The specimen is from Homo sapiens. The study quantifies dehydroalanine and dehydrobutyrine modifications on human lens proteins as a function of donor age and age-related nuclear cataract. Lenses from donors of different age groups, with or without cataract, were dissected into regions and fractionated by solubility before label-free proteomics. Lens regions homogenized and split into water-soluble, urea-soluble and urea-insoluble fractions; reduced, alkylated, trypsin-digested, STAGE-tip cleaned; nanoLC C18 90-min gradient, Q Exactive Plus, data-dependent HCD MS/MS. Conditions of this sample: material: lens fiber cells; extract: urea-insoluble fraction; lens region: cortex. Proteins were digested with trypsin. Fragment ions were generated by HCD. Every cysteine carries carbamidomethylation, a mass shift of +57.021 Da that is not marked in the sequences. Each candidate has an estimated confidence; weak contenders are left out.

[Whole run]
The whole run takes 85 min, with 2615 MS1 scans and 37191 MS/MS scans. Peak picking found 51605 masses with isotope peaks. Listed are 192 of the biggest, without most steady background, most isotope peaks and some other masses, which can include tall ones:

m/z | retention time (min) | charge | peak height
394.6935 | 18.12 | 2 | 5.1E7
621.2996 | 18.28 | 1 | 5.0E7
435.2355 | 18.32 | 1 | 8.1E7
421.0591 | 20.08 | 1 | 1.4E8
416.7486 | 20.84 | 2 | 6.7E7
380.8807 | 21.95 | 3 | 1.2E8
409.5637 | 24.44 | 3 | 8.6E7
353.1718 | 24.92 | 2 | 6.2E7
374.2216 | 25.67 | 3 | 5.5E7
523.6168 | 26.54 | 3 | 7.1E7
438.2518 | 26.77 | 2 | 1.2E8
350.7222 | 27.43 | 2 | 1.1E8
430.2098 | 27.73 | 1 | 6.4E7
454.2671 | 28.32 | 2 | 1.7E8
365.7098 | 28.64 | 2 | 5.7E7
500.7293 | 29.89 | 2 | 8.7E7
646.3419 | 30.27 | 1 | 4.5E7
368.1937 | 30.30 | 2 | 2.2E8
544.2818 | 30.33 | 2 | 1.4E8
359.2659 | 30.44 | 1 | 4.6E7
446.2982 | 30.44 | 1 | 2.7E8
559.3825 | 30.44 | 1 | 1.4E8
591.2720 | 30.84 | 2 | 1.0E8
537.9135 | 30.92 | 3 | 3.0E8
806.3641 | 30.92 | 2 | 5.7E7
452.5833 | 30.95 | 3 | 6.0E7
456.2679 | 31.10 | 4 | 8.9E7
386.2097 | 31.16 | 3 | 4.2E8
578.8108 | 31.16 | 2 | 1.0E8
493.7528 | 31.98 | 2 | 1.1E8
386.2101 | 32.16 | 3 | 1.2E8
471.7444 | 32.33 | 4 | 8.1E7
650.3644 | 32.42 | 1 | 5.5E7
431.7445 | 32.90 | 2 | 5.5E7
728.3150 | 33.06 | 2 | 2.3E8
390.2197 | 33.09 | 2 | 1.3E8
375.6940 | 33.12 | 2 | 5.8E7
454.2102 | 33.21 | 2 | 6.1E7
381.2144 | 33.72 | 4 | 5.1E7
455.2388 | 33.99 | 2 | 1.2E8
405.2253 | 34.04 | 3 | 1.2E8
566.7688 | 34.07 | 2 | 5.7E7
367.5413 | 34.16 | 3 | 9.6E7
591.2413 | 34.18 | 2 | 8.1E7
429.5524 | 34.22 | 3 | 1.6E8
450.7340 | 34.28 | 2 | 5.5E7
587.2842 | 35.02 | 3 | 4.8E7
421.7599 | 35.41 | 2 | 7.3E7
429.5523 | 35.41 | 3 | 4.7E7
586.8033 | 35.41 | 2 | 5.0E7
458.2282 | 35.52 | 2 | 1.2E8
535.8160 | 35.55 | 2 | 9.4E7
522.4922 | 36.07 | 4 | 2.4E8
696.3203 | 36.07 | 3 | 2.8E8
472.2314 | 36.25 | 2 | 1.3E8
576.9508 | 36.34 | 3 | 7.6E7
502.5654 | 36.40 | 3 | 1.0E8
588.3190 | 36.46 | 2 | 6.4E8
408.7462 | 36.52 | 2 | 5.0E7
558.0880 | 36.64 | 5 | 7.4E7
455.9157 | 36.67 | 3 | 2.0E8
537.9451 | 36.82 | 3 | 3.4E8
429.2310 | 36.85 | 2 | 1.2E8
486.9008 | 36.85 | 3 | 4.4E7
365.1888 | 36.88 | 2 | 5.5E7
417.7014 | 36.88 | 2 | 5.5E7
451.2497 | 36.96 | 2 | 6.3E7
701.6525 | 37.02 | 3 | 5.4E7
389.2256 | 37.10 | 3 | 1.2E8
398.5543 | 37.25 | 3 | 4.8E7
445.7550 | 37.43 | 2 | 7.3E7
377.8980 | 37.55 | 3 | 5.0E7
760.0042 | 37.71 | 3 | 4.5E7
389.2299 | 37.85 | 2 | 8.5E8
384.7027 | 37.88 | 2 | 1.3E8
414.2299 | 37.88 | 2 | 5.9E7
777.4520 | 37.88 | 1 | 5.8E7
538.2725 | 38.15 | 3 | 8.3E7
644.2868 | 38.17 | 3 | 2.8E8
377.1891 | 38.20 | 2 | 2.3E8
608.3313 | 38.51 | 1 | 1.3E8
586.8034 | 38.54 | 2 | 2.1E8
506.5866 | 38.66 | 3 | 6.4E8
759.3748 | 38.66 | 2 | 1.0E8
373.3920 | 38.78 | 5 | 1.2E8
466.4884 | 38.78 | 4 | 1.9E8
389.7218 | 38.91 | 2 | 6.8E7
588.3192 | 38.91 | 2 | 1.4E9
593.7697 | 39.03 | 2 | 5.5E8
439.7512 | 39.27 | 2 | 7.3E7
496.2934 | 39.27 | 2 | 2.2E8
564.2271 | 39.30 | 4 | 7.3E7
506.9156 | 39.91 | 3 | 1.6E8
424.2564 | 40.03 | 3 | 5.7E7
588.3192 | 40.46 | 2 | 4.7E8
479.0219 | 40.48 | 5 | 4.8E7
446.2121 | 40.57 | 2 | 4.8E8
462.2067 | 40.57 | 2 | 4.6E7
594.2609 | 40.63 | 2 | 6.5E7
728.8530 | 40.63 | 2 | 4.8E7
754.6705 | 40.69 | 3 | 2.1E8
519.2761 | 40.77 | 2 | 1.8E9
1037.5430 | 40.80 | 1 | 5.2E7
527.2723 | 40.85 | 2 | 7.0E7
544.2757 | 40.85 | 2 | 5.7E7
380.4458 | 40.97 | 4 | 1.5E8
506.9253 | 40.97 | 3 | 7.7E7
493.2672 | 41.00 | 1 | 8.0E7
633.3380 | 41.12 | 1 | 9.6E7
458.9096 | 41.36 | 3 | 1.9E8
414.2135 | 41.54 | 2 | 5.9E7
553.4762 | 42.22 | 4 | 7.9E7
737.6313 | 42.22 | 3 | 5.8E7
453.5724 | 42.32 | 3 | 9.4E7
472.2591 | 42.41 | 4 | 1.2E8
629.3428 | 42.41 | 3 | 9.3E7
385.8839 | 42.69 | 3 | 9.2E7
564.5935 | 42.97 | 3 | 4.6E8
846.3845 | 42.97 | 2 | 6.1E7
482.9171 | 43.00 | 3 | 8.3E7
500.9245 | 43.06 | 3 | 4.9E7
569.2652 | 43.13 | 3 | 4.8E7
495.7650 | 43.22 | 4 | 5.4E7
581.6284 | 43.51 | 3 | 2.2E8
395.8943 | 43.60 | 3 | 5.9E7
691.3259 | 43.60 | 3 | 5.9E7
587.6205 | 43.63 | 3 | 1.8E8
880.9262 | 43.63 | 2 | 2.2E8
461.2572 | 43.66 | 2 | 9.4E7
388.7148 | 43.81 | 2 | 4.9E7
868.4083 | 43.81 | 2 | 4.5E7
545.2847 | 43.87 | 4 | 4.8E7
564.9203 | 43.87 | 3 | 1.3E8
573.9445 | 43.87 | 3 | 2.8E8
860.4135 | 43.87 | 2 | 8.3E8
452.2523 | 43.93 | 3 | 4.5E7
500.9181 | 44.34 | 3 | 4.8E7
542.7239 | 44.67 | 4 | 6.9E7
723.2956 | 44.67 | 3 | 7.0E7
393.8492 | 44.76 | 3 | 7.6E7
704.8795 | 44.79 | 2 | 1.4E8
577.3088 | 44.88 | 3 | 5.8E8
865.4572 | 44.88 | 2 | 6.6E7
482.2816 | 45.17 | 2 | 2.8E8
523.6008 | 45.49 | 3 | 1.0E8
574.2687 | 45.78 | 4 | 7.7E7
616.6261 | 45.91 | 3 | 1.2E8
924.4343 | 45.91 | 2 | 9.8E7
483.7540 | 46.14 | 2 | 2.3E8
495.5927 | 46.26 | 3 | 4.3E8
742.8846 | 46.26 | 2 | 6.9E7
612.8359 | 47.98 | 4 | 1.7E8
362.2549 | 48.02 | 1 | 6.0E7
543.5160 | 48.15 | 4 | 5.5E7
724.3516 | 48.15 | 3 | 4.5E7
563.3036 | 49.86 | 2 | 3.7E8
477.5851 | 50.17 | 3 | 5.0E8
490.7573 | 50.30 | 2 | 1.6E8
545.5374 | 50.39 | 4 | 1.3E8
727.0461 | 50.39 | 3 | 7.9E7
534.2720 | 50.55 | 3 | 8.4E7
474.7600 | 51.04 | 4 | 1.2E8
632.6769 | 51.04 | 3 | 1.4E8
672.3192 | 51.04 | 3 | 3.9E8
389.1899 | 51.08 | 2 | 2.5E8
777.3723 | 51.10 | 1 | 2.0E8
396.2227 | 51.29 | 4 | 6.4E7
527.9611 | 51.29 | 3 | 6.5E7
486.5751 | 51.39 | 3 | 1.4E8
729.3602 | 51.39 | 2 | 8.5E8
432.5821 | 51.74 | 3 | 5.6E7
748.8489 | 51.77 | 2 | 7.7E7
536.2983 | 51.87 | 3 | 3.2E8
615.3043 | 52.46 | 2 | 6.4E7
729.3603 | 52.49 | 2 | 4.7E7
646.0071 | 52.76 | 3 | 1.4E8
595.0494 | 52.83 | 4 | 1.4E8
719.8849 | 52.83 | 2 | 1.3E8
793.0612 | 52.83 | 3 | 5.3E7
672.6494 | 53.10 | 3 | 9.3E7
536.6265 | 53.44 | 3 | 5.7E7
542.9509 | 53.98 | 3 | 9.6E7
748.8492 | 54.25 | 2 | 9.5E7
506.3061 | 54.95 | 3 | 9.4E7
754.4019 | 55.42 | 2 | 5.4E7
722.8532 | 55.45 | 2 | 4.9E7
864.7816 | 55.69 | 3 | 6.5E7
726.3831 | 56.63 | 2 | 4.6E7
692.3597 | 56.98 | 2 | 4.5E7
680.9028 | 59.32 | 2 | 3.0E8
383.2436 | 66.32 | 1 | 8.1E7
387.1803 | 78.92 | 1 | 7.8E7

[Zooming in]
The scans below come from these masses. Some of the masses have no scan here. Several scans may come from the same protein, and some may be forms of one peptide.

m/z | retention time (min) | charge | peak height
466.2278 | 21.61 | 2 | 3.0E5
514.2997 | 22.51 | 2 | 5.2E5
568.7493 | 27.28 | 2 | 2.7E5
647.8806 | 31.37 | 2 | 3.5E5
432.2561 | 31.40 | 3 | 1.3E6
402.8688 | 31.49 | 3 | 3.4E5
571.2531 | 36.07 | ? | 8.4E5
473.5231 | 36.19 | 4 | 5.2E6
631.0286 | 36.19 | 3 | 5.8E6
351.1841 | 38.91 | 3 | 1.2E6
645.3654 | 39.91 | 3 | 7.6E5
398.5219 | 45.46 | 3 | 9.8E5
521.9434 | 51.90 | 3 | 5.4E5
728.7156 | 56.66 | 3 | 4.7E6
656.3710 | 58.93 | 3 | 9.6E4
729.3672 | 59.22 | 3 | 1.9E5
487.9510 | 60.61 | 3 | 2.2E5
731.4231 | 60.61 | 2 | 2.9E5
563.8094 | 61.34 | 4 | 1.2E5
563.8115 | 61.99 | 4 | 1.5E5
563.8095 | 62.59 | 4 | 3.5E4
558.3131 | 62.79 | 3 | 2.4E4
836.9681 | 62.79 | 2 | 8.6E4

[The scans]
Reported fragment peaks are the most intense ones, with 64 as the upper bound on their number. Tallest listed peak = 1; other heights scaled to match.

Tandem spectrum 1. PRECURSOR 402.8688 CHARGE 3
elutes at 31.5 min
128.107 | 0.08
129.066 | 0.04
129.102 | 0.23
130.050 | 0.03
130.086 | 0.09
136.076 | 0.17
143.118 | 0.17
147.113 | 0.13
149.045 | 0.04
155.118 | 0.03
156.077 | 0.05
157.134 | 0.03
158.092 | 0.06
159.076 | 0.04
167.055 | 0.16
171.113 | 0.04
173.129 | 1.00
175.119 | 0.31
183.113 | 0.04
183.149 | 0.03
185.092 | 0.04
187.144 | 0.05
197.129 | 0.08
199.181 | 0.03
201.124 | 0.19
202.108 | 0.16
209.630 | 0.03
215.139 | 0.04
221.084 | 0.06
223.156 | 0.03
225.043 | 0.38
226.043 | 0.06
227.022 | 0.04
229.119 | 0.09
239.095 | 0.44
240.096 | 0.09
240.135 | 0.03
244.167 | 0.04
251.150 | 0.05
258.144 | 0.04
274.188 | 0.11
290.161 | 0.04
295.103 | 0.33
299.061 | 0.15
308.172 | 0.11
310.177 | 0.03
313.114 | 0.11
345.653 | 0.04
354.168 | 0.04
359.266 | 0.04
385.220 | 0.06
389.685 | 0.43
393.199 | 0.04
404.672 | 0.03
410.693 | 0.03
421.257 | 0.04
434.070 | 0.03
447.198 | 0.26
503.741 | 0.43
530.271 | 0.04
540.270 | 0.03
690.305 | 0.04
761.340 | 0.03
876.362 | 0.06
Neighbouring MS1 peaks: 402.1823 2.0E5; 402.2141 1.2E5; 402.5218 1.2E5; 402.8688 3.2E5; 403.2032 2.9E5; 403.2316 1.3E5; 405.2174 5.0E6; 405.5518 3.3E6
Peaks accounted for: 175.119 y1, 209.630 y3²⁺, 354.168 y5²⁺, 389.685 y6²⁺, 447.198 y7²⁺, 503.741 y8²⁺, 201.124 b2, 158.092 y1-NH3, 530.271 y4-NH3, 690.305 y5-NH3, 345.653 y5-NH3²⁺, 761.340 y6-NH3, 183.113 b2-H2O, 173.129 a2, 229.119 internal-LD
Likeliest peptide: SLLDACESRR [99%]
Source protein: Spectrin beta chain, non-erythrocytic 1 (SPTBN1, Q01082)

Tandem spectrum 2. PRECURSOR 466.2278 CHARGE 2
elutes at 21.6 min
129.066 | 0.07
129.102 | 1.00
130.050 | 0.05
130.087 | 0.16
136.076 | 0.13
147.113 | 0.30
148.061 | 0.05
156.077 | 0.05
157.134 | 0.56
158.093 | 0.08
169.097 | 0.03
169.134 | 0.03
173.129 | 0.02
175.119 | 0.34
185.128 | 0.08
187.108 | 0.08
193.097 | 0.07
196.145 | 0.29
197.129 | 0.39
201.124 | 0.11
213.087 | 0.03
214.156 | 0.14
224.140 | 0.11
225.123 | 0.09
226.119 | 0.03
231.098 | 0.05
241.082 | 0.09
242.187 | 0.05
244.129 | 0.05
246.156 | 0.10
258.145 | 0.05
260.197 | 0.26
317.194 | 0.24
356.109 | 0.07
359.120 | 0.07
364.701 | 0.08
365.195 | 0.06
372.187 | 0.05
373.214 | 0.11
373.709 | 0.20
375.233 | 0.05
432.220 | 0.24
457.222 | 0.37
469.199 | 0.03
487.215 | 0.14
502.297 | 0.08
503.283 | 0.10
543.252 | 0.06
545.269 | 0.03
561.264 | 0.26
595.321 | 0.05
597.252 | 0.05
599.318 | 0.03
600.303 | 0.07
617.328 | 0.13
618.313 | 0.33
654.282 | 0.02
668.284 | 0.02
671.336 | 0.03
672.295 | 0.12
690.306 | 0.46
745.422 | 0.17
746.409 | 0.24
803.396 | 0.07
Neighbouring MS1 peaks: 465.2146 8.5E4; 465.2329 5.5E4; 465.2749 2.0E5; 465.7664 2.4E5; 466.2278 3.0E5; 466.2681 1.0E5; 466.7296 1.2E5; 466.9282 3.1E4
Peaks accounted for: 175.119 y1, 246.156 y2, 317.194 y3, 432.220 y4, 561.264 y5, 690.306 y6, 803.396 y7, 158.093 y1-NH3, 543.252 y5-H2O, 672.295 y6-H2O, 224.140 b2-H2O, 225.123 b2-NH3, 597.252 b5-H2O, 668.284 b6-H2O, 214.156 a2, 457.222 precursor-H2O²⁺
Likeliest peptide: QLQ[Deamidated]EDAAR [99%]
Source protein: Spectrin beta chain, non-erythrocytic 1 (SPTBN1, Q01082)

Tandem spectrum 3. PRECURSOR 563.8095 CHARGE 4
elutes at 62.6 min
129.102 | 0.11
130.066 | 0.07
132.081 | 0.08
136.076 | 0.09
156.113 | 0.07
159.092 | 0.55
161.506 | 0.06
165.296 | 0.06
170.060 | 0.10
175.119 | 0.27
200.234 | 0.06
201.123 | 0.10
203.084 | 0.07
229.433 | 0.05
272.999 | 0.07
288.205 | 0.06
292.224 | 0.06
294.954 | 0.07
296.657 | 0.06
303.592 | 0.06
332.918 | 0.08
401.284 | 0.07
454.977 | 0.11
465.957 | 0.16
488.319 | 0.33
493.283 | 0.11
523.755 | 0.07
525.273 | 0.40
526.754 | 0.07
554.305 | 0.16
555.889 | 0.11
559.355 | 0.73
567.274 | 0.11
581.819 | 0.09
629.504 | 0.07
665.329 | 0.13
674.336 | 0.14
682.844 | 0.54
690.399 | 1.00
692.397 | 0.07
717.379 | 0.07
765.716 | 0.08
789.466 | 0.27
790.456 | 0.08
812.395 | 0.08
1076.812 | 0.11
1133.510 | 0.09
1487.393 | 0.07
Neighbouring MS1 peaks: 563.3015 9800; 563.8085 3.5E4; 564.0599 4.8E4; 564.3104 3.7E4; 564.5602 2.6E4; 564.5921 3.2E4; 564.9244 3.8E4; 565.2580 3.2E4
Peaks accounted for: 175.119 y1, 288.205 y2, 401.284 y3, 488.319 y4, 559.355 y5, 690.399 y6, 789.466 y7, 493.283 b4, 525.273 b9²⁺, 581.819 b10²⁺, 682.844 b12²⁺, 674.336 b12-NH3²⁺, 201.123 internal-IS, 203.084 internal-MA
Likeliest peptide: KVQHQDALQ[Deamidated]ISDVVMASLLR [45%]; else KVQHQ[Deamidated]DALQISDVVMASLLR [40%]; else KVQ[Deamidated]HQDALQISDVVMASLLR [15%]
The peaks do not settle the modification site.
Source protein: Importin subunit beta-1 (KPNB1, Q14974)

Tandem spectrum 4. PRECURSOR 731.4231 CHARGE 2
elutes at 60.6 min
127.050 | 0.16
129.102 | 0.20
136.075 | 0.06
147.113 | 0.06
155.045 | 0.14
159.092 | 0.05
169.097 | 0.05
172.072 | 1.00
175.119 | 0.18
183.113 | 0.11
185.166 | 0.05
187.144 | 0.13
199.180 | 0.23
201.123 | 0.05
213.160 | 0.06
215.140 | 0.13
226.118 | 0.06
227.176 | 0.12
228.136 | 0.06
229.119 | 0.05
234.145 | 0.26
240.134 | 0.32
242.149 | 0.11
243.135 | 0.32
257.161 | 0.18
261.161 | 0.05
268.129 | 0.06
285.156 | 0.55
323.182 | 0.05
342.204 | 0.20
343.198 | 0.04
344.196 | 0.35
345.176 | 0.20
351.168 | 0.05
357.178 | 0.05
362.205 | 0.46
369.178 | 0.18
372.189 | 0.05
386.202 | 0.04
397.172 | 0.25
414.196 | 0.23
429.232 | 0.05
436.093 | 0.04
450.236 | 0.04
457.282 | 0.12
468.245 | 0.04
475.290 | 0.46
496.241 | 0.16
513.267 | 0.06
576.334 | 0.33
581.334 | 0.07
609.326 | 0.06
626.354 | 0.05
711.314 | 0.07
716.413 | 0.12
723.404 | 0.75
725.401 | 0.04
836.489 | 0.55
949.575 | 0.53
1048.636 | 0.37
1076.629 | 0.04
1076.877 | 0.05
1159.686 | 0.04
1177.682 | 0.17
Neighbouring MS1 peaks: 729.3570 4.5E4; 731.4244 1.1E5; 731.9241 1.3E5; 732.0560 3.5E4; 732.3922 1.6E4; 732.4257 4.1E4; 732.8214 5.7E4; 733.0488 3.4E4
Peaks accounted for: 147.113 y1, 234.145 y2, 362.205 y3, 475.290 y4, 576.334 y5, 723.404 y6, 836.489 y7, 949.575 y8, 1048.636 y9, 1177.682 y10, 172.072 b2, 285.156 b3, 414.196 b4, 513.267 b5, 626.354 b6, 129.102 y1-H2O, 344.196 y3-H2O, 345.176 y3-NH3, 457.282 y4-H2O, 1159.686 y10-H2O, 155.045 b2-NH3, 268.129 b3-NH3, 397.172 b4-NH3, 496.241 b5-NH3, 609.326 b6-NH3, 257.161 a3, 386.202 a4, 185.166 internal-VL-CO, 187.144 internal-TI-CO, 199.180 internal-LL-CO, 201.123 internal-EV-CO, 213.160 internal-VL, 215.140 internal-TI, 227.176 internal-LL, 228.136 internal-NL, 229.119 internal-EV, 242.149 internal-IQ, 243.135 internal-LE, 261.161 internal-LF, 342.204 internal-LEV, 343.198 internal-TIQ, 357.178 internal-NLE
Likeliest peptide: GNLEVLLFTIQSK [99%]
Source protein: Spectrin beta chain, non-erythrocytic 1 (SPTBN1, Q01082) (or a close relative)

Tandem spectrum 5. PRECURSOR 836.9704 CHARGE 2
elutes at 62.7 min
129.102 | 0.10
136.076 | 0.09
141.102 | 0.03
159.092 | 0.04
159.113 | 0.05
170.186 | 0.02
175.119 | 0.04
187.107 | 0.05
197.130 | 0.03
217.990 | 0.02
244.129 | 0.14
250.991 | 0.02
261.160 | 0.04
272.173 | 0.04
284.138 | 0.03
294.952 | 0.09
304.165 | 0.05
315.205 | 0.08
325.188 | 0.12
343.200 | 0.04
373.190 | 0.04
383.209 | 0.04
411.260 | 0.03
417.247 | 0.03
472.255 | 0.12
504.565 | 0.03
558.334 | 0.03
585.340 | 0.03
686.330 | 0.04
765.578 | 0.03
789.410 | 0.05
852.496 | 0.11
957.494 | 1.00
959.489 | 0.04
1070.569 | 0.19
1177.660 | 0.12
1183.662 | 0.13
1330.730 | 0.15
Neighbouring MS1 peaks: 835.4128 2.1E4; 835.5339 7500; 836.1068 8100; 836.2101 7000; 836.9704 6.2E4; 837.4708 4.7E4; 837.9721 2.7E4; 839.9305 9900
Peaks accounted for: 175.119 y1, 272.173 y2, 789.410 y6, 957.494 y8, 1070.569 y9, 1183.662 y10, 187.107 b2, 244.129 b3, 343.200 b4, 1330.730 b12, 325.188 b4-H2O, 472.255 b5-H2O, 585.340 b6-H2O, 159.113 a2, 315.205 a4, 261.160 internal-FL, 304.165 internal-GVF, 417.247 internal-GVFL, 686.330 internal-PAPYWA, 136.076 immonium Y, 159.092 immonium W
Likeliest peptide: SVGVFLLPAPYWAPR [99%]
Source protein: Farnesyl pyrophosphate synthase (FDPS, P14324)

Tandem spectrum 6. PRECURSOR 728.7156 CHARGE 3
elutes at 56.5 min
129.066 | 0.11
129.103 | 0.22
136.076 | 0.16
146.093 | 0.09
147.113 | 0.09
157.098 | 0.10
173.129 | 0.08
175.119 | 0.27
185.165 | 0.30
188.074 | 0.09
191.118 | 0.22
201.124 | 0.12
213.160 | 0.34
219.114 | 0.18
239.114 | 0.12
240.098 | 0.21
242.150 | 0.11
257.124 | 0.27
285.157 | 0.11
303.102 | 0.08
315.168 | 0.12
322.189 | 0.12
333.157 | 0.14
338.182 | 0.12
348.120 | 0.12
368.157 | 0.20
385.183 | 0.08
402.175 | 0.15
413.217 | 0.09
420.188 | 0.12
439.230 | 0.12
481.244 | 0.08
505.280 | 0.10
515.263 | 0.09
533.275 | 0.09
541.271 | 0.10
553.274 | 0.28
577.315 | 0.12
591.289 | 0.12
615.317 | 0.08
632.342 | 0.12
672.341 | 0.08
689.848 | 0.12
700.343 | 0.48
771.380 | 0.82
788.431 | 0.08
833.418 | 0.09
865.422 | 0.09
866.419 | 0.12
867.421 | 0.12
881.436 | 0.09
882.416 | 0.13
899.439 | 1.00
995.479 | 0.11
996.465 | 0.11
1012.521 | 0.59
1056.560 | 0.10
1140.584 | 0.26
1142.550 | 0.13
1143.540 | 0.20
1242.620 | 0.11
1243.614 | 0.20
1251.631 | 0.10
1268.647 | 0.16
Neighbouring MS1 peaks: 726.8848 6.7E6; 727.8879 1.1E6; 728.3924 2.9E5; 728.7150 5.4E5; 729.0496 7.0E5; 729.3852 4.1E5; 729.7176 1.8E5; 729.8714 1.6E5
Peaks accounted for: 175.119 y1, 338.182 y2, 439.230 y3, 553.274 y4, 700.343 y5, 771.380 y6, 899.439 y7, 1012.521 y8, 1140.584 y9, 1268.647 y10, 219.114 b2, 333.157 b3, 420.188 b4, 533.275 b5, 632.342 b6, 788.431 b8, 881.436 y7-H2O, 882.416 y7-NH3, 689.848 y11-H2O²⁺, 402.175 b4-H2O, 515.263 b5-H2O, 615.317 b6-NH3, 672.341 b7-NH3, 191.118 a2, 505.280 a5, 129.103 internal-VG-CO, 157.098 internal-VG, 173.129 internal-SL-CO, 185.165 internal-LV-CO, 201.124 internal-SL, 213.160 internal-LV, 242.150 internal-QL, 257.124 internal-QQ, 285.157 internal-GVQ, 315.168 internal-NSL, 385.183 internal-QQQ, 413.217 internal-GVQQ, 136.076 immonium Y
Likeliest peptide: FANSLVGVQQQLQAFNTYR [99%]
Source protein: Spectrin beta chain, non-erythrocytic 1 (SPTBN1, Q01082)

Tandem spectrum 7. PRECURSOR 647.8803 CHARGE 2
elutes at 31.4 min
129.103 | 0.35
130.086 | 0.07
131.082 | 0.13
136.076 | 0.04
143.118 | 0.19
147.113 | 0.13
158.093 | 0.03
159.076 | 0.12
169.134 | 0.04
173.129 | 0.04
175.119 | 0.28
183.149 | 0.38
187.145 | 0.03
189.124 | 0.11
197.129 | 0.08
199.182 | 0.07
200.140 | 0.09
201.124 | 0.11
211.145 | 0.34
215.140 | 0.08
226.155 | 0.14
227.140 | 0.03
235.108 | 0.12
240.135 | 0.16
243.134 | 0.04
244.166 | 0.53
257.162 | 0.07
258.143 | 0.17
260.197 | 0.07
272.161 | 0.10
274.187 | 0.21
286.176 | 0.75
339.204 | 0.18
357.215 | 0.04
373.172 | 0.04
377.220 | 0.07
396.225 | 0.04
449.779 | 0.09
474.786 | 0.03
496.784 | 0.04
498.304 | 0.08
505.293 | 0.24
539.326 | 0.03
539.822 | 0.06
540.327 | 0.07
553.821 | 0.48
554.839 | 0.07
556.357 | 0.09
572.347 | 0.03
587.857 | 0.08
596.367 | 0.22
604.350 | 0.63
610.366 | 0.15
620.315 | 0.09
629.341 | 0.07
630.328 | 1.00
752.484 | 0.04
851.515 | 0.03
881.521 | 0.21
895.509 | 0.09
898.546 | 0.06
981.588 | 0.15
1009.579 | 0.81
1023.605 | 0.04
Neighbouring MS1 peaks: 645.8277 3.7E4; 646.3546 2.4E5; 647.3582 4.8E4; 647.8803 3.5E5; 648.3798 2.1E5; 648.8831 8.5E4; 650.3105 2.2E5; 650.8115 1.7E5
Peaks accounted for: 189.124 y2, 286.176 y3, 895.509 y8, 1023.605 y9, 159.076 b2, 272.161 b3, 556.357 b5, 752.484 b7, 881.521 b8, 1009.579 b9, 505.293 b9²⁺, 553.821 b10²⁺, 610.366 b11²⁺, 396.225 y4-H2O, 539.326 b5-NH3, 496.784 b9-NH3²⁺, 131.082 a2, 244.166 a3, 981.588 a9, 169.134 internal-PV-CO, 183.149 internal-PL-CO, 197.129 internal-PV, 211.145 internal-PL, 339.204 internal-QPL
Likeliest peptide: SALKRPVEQPLG [99%]
Source protein: Gap junction alpha-8 protein (GJA8, P48165)

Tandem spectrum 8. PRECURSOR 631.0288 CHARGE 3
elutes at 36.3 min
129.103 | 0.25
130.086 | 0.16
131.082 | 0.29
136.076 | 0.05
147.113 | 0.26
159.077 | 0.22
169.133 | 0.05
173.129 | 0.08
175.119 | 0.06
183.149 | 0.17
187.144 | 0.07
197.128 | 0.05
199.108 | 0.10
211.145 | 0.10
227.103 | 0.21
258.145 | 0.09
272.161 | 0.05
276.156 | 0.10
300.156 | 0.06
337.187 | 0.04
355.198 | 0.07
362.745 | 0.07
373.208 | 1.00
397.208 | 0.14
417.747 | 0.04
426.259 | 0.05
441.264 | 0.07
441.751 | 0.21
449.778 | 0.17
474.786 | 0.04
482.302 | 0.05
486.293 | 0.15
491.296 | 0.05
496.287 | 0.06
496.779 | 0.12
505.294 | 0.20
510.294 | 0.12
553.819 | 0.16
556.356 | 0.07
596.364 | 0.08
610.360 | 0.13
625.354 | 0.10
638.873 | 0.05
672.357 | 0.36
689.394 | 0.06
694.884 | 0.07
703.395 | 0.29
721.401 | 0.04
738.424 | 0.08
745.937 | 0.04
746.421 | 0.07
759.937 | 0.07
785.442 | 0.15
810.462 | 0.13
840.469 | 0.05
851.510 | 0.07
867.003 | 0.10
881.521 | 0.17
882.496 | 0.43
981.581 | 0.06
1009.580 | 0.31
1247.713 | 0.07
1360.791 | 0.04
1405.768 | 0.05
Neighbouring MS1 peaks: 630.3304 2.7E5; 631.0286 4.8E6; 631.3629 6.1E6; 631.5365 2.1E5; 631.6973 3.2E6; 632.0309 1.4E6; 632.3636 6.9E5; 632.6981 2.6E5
Against scan 7, the neutral mass is about 596.32 Da heavier. Recurring here: scan 7's b2, b3, b5, b8, b9, b9²⁺, b10²⁺ and b11²⁺. Moved by the same mass: scan 7's y2 to 785.442 (y7 here), y3 to 882.496 (y8 here).
Peaks accounted for: 147.113 y1, 276.156 y2, 373.208 y3, 486.293 y4, 672.357 y6, 785.442 y7, 882.496 y8, 441.751 y8²⁺, 810.462 y14²⁺, 867.003 y15²⁺, 159.077 b2, 272.161 b3, 556.356 b5, 881.521 b8, 441.264 b8²⁺, 1009.580 b9, 505.294 b9²⁺, 553.819 b10²⁺, 610.360 b11²⁺, 638.873 b12²⁺, 703.395 b13²⁺, 759.937 b14²⁺, 129.103 y1-H2O, 130.086 y1-NH3, 258.145 y2-H2O, 355.198 y3-H2O, 496.287 b9-H2O²⁺, 496.779 b9-NH3²⁺, 694.884 b13-NH3²⁺, 131.082 a2, 981.581 a9, 625.354 precursor-NH3³⁺, 169.133 internal-PV-CO, 183.149 internal-PL-CO, 197.128 internal-PV, 199.108 internal-PE-CO, 211.145 internal-PL, 227.103 internal-PE, 300.156 internal-LGE, 397.208 internal-PLGE, 510.294 internal-PLGEI
Likeliest peptide: SALKRPVEQPLGEIPEK [99%]
Source protein: Gap junction alpha-8 protein (GJA8, P48165)

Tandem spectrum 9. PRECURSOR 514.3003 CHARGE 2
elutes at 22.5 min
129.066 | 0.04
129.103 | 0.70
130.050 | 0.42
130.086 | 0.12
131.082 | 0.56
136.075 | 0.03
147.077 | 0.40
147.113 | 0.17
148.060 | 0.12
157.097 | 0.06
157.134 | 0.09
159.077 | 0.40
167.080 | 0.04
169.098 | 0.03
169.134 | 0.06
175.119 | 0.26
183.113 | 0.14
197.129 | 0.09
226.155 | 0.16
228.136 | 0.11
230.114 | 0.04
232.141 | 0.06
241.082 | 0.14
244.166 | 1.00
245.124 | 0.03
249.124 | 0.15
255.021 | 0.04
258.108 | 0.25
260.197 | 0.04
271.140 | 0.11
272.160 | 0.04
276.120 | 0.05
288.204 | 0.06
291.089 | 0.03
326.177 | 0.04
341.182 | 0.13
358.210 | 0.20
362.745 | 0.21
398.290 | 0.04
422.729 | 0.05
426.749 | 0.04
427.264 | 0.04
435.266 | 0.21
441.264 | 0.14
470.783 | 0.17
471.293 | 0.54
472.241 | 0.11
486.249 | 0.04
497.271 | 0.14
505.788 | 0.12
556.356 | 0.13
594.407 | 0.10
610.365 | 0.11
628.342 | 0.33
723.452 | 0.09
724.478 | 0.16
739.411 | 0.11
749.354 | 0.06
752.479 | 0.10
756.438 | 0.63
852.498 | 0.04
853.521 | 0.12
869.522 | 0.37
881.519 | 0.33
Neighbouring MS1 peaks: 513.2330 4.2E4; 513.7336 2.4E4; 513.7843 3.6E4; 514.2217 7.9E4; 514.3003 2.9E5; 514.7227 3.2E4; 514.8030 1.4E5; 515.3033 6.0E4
Compared with scan 7, the neutral mass is about 267.16 Da lighter. The peaks in common include that scan's b2, b3, b5, b7 and b8. Shifted by that mass: scan 7's y8 to 628.342 (y5 here), y9 to 756.438 (y6 here).
Peaks accounted for: 147.077 y1, 276.120 y2, 472.241 y4, 628.342 y5, 756.438 y6, 869.522 y7, 435.266 y7²⁺, 470.783 y8²⁺, 159.077 b2, 272.160 b3, 556.356 b5, 752.479 b7, 881.519 b8, 441.264 b8²⁺, 129.066 y1-H2O, 130.050 y1-NH3, 258.108 y2-H2O, 739.411 y6-NH3, 852.498 y7-NH3, 426.749 y7-NH3²⁺, 131.082 a2, 244.166 a3, 853.521 a8, 505.788 precursor-NH3²⁺, 169.134 internal-PV-CO, 197.129 internal-PV, 398.290 internal-LKR
Likeliest peptide: SALKRPVEQ [99%]
Source protein: Gap junction alpha-8 protein (GJA8, P48165)

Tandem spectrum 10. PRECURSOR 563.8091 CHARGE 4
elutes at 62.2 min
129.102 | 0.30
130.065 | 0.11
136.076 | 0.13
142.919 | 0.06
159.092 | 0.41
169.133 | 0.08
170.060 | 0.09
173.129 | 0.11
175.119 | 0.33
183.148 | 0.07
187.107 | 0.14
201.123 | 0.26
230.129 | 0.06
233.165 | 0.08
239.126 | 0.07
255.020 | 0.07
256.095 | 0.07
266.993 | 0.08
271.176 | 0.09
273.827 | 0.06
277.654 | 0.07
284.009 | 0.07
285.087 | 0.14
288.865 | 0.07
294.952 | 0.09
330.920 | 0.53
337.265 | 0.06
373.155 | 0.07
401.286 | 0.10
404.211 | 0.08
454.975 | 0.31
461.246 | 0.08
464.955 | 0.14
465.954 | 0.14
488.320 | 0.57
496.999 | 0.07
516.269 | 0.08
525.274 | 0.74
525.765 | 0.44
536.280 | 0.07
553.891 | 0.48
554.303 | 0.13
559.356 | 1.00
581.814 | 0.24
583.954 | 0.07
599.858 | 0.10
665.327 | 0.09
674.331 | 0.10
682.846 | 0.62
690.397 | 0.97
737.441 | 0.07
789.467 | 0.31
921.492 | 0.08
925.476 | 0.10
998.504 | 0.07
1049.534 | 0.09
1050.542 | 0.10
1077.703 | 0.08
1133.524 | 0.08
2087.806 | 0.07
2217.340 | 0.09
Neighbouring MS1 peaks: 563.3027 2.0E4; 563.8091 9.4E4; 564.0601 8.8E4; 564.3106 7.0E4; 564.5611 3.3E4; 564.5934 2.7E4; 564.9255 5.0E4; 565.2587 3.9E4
Peaks accounted for: 175.119 y1, 401.286 y3, 488.320 y4, 559.356 y5, 690.397 y6, 789.467 y7, 461.246 b8²⁺, 1049.534 b9, 525.274 b9²⁺, 581.814 b10²⁺, 682.846 b12²⁺, 271.176 y2-NH3, 516.269 b9-H2O²⁺, 674.331 b12-NH3²⁺, 173.129 internal-IS-CO, 201.123 internal-IS, 1050.542 b9 M+1
Likeliest peptide: KVQHQ[Deamidated]DALQISDVVMASLLR [40%]; else KVQ[Deamidated]HQDALQISDVVMASLLR [40%]; else KVQHQDALQ[Deamidated]ISDVVMASLLR [15%]
The peaks do not settle the modification site.
Source protein: Importin subunit beta-1 (KPNB1, Q14974)

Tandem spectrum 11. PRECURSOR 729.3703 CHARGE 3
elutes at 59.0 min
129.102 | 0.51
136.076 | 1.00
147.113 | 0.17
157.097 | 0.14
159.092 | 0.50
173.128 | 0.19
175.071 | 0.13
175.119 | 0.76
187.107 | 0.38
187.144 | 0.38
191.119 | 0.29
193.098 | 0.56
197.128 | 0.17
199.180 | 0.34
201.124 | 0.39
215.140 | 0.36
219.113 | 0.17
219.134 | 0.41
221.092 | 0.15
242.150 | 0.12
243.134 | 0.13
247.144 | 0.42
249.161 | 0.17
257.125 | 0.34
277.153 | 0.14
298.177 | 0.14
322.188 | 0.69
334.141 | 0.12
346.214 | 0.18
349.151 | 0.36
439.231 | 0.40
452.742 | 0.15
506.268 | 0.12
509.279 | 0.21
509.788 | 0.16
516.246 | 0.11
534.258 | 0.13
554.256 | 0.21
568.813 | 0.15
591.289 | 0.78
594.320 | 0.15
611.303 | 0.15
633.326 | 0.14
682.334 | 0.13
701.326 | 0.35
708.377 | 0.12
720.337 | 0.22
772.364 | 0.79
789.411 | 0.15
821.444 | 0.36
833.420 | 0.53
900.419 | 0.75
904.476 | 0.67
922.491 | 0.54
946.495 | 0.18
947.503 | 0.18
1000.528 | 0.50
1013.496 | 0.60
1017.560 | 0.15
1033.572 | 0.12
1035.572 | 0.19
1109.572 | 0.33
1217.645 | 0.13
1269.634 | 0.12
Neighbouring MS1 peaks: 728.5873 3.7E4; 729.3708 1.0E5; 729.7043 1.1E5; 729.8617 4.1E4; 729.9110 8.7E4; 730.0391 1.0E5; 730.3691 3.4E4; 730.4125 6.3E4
Relative to scan 6, the neutral mass is about 1.96 Da heavier. The peaks in common include that scan's b2, y1 and y3.
Peaks accounted for: 175.119 y1, 439.231 y3, 554.256 y4, 701.326 y5, 772.364 y6, 900.419 y7, 1013.496 y8, 1269.634 y10, 219.113 b2, 334.141 b3, 534.258 b5, 633.326 b6, 789.411 b8, 516.246 b5-H2O, 191.119 a2, 136.076 immonium Y
Likeliest peptide: FAN[Deamidated]SLVGVQQQLQAFN[Deamidated]TYR [98%]
Source protein: Spectrin beta chain, non-erythrocytic 1 (SPTBN1, Q01082)

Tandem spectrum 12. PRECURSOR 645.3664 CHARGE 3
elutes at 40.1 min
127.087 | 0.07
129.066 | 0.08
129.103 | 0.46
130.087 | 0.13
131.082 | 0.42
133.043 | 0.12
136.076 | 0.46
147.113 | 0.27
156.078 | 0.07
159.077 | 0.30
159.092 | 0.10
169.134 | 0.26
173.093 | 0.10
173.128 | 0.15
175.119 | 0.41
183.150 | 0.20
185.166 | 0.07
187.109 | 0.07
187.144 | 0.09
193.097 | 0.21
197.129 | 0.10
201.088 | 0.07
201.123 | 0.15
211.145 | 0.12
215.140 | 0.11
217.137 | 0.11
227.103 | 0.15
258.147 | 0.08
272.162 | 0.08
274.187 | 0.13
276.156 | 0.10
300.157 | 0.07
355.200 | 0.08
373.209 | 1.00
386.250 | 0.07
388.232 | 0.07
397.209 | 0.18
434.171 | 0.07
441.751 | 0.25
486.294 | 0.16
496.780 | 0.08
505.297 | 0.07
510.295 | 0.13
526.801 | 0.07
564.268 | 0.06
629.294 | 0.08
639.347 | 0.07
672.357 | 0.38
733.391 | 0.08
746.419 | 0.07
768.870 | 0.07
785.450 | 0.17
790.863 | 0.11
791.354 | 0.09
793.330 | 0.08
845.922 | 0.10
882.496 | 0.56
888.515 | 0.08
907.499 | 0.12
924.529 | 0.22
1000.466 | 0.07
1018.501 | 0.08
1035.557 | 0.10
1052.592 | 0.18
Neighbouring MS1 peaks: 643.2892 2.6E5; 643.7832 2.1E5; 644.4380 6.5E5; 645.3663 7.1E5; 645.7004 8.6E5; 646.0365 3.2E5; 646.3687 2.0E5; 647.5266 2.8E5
Compared with scan 8, this peptide measures about 43.01 Da heavier. Shared peaks include that scan's y1, y2, y3, y4, y6, y7, y8 and y8²⁺. Shifted by that mass, divided by the ion's charge: that scan's b8 to 924.529, b9 to 1052.592, b9²⁺ to 526.801, y15²⁺ to 888.515.
Peaks accounted for: 147.113 y1, 276.156 y2, 373.209 y3, 187.109 y3²⁺, 486.294 y4, 672.357 y6, 785.450 y7, 882.496 y8, 441.751 y8²⁺, 746.419 y13²⁺, 888.515 y15²⁺, 159.077 b2, 272.162 b3, 924.529 b8, 1052.592 b9, 526.801 b9²⁺, 129.103 y1-H2O, 130.087 y1-NH3, 258.147 y2-H2O, 355.200 y3-H2O, 496.780 y9-H2O²⁺, 907.499 b8-NH3, 1035.557 b9-NH3, 131.082 a2, 169.134 internal-PV-CO, 183.150 internal-PL-CO, 197.129 internal-PV, 211.145 internal-PL, 227.103 internal-PE, 300.157 internal-LGE, 397.209 internal-PLGE, 510.295 internal-PLGEI
Likeliest peptide: SALK[Carbamyl]RPVEQPLGEIPEK [90%]
Source protein: Gap junction alpha-8 protein (GJA8, P48165)

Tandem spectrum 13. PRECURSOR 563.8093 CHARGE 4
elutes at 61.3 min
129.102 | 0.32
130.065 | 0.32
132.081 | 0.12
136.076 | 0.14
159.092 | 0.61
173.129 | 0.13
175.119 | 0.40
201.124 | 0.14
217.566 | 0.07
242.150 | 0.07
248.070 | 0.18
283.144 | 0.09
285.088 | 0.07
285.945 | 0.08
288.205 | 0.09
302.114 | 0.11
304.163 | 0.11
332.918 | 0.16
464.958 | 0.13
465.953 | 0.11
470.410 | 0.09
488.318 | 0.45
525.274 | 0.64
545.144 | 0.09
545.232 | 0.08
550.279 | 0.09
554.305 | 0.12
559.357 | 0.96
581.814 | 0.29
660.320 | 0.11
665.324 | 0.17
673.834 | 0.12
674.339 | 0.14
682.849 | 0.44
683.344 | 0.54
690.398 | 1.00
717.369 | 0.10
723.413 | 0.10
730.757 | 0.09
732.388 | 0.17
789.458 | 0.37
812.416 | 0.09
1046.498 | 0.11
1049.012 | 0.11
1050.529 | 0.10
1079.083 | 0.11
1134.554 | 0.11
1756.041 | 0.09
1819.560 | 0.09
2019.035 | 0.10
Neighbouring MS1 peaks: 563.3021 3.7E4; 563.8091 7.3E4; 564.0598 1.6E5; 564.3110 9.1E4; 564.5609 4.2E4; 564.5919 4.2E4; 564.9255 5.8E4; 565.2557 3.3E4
Peaks accounted for: 175.119 y1, 288.205 y2, 488.318 y4, 559.357 y5, 690.398 y6, 789.458 y7, 723.413 y13²⁺, 525.274 b9²⁺, 581.814 b10²⁺, 682.849 b12²⁺, 732.388 b13²⁺, 673.834 b12-H2O²⁺, 674.339 b12-NH3²⁺, 173.129 internal-IS-CO, 201.124 internal-IS, 683.344 b12²⁺ M+1
Likeliest peptide: KVQHQDALQ[Deamidated]ISDVVMASLLR [35%]; else KVQHQ[Deamidated]DALQISDVVMASLLR [30%]; else KVQ[Deamidated]HQDALQISDVVMASLLR [30%]
The peaks do not settle the modification site.
Source protein: Importin subunit beta-1 (KPNB1, Q14974)

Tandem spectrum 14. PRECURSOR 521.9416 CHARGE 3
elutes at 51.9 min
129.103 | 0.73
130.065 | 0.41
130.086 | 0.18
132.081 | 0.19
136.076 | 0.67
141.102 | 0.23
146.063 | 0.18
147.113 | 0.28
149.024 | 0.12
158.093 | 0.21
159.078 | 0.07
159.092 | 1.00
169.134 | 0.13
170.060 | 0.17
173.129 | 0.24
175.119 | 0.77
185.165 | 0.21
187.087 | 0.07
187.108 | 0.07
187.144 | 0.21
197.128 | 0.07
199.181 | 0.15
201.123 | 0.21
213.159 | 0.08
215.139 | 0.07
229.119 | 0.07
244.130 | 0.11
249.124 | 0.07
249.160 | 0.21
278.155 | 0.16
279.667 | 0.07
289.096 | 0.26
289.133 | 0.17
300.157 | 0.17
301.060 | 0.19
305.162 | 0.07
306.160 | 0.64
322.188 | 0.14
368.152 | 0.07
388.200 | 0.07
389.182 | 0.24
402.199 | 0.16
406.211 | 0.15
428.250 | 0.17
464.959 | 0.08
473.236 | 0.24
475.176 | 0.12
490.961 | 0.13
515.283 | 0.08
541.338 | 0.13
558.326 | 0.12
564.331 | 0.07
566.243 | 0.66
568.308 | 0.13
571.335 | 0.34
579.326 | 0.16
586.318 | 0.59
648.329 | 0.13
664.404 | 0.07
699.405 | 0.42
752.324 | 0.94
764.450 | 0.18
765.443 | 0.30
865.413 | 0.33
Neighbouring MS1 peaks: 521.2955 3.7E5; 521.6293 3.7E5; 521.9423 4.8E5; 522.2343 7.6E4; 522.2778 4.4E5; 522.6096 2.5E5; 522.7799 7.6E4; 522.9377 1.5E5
Peaks accounted for: 147.113 y1, 278.155 y2, 406.211 y3, 566.243 y4, 752.324 y5, 865.413 y6, 159.078 b2, 402.199 b4, 473.236 b5, 586.318 b6, 699.405 b7, 129.103 y1-H2O, 130.086 y1-NH3, 388.200 y3-H2O, 389.182 y3-NH3, 368.152 y5-NH3²⁺, 568.308 b6-H2O, 558.326 a6, 300.157 internal-DAL, 428.250 internal-KDAL, 475.176 internal-WCQ, 159.092 immonium W
Likeliest peptide: SAKDALLLWCQMK [99%]
Source protein: Spectrin beta chain, non-erythrocytic 1 (SPTBN1, Q01082) (or a close relative)

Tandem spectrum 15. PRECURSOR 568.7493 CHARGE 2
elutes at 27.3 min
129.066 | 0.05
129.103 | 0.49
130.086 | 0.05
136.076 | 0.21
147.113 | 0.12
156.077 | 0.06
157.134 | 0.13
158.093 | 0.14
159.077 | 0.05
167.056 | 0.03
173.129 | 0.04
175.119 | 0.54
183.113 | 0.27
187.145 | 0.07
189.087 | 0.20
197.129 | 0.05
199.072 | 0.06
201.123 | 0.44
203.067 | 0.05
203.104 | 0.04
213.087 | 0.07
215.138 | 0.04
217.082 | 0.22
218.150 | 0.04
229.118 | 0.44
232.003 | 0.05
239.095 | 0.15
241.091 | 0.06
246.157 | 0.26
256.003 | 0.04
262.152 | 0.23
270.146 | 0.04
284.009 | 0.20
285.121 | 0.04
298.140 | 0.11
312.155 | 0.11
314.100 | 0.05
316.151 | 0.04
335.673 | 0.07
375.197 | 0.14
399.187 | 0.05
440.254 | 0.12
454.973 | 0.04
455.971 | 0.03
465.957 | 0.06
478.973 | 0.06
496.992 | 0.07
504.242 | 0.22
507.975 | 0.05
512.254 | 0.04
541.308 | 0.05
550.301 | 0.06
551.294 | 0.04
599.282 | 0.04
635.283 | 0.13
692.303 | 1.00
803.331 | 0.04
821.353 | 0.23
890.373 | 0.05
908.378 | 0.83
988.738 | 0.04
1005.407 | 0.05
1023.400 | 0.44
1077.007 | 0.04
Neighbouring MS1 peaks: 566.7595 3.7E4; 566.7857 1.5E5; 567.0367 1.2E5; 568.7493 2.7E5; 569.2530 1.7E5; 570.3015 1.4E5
Peaks accounted for: 175.119 y1, 246.157 y2, 375.197 y3, 504.242 y4, 635.283 y5, 692.303 y6, 821.353 y7, 908.378 y8, 1023.400 y9, 229.118 b2, 316.151 b3, 158.093 y1-NH3, 803.331 y7-H2O, 890.373 y8-H2O, 298.140 b3-H2O, 201.123 a2, 189.087 internal-SE-CO, 199.072 internal-SE-H2O, 203.067 internal-N[Deamidated]S, 217.082 internal-SE
Likeliest peptide: LN[Deamidated]SEGMEEAR [99%]
Source protein: Bisphosphoglycerate mutase (BPGM, P07738)

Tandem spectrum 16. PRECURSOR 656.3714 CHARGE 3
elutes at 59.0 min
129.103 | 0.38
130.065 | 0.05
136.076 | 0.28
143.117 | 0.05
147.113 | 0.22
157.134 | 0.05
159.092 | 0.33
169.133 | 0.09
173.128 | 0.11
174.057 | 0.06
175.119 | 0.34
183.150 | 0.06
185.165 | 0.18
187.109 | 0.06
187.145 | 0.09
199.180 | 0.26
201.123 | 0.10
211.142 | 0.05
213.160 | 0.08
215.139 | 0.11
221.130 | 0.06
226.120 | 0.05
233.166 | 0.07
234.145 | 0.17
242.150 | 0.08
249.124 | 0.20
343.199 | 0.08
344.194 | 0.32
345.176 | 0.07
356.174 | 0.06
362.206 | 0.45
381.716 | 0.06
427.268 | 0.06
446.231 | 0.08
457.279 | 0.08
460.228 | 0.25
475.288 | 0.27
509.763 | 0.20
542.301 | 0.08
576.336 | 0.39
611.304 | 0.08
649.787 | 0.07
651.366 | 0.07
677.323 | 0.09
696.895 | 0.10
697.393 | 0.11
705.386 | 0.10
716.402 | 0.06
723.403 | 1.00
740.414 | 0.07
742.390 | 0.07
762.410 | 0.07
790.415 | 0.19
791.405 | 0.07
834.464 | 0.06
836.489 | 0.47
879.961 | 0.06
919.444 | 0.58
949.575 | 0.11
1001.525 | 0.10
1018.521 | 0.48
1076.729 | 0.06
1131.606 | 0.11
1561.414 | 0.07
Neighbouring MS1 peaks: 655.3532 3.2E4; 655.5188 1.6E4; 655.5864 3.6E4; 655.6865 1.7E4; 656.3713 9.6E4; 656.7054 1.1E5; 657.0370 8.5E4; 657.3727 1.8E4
Against scan 4, this peptide measures about 505.26 Da heavier. Shared peaks include that scan's y1, y2, y3, y4, y5, y6, y7 and y8. Moved by the same mass: that scan's b2 to 677.323 (b6 here), b3 to 790.415 (b7 here), b4 to 919.444 (b8 here), b5 to 1018.521 (b9 here), b6 to 1131.606 (b10 here).
Peaks accounted for: 147.113 y1, 234.145 y2, 362.206 y3, 475.288 y4, 576.336 y5, 723.403 y6, 836.489 y7, 949.575 y8, 249.124 b2, 677.323 b6, 790.415 b7, 919.444 b8, 460.228 b8²⁺, 1018.521 b9, 509.763 b9²⁺, 1131.606 b10, 129.103 y1-H2O, 344.194 y3-H2O, 345.176 y3-NH3, 457.279 y4-H2O, 705.386 y6-H2O, 221.130 a2, 185.165 internal-VL-CO, 187.145 internal-TI-CO, 213.160 internal-VL, 215.139 internal-TI, 242.150 internal-IQ, 343.199 internal-TIQ
Likeliest peptide: FTEKGNLEVLLFTIQSK [99%]
Source protein: Spectrin beta chain, non-erythrocytic 1 (SPTBN1, Q01082) (or a close relative)

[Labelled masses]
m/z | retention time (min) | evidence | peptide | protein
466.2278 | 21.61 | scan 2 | QLQ[Deamidated]EDAAR | SPTBN1
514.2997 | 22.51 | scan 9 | SALKRPVEQ | GJA8
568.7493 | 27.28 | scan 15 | LN[Deamidated]SEGMEEAR | BPGM
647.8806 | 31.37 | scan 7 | SALKRPVEQPLG | GJA8
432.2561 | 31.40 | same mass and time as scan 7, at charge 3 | SALKRPVEQPLG | GJA8
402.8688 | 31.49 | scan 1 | SLLDACESRR | SPTBN1
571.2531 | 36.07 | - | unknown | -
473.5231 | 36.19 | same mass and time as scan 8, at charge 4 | SALKRPVEQPLGEIPEK | GJA8
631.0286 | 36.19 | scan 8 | SALKRPVEQPLGEIPEK | GJA8
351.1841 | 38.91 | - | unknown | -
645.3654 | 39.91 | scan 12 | SALK[Carbamyl]RPVEQPLGEIPEK | GJA8
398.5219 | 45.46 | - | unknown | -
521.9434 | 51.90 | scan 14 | SAKDALLLWCQMK | SPTBN1 (or a close relative)
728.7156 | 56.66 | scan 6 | FANSLVGVQQQLQAFNTYR | SPTBN1
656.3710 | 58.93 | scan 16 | FTEKGNLEVLLFTIQSK | SPTBN1 (or a close relative)
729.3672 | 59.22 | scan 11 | FAN[Deamidated]SLVGVQQQLQAFN[Deamidated]TYR | SPTBN1
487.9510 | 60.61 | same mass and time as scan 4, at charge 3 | GNLEVLLFTIQSK | SPTBN1 (or a close relative)
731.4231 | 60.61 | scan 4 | GNLEVLLFTIQSK | SPTBN1 (or a close relative)
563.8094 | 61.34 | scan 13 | KVQHQDALQ[Deamidated]ISDVVMASLLR (site uncertain) | KPNB1
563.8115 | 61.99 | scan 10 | KVQHQ[Deamidated]DALQISDVVMASLLR (site uncertain) | KPNB1
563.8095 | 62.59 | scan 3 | KVQHQDALQ[Deamidated]ISDVVMASLLR (site uncertain) | KPNB1
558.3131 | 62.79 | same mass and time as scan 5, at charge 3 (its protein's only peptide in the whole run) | SVGVFLLPAPYWAPR | FDPS (rests on one peptide)
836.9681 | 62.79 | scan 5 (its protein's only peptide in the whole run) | SVGVFLLPAPYWAPR | FDPS (rests on one peptide)

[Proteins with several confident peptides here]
- Scans 1, 2, 4, 6, 11, 14 and 16: 6 peptides of Spectrin beta chain, non-erythrocytic 1 (SPTBN1, Q01082). These scans cover residues 174-186, 330-348, 356-372, 1862-1869 and 1895-1904 of its 2364 residues. 3 of the peptides could also come from a close relative.
- Scans 7, 8, 9 and 12: 3 peptides of Gap junction alpha-8 protein (GJA8, P48165). These scans cover residues 234-250 of its 433 residues.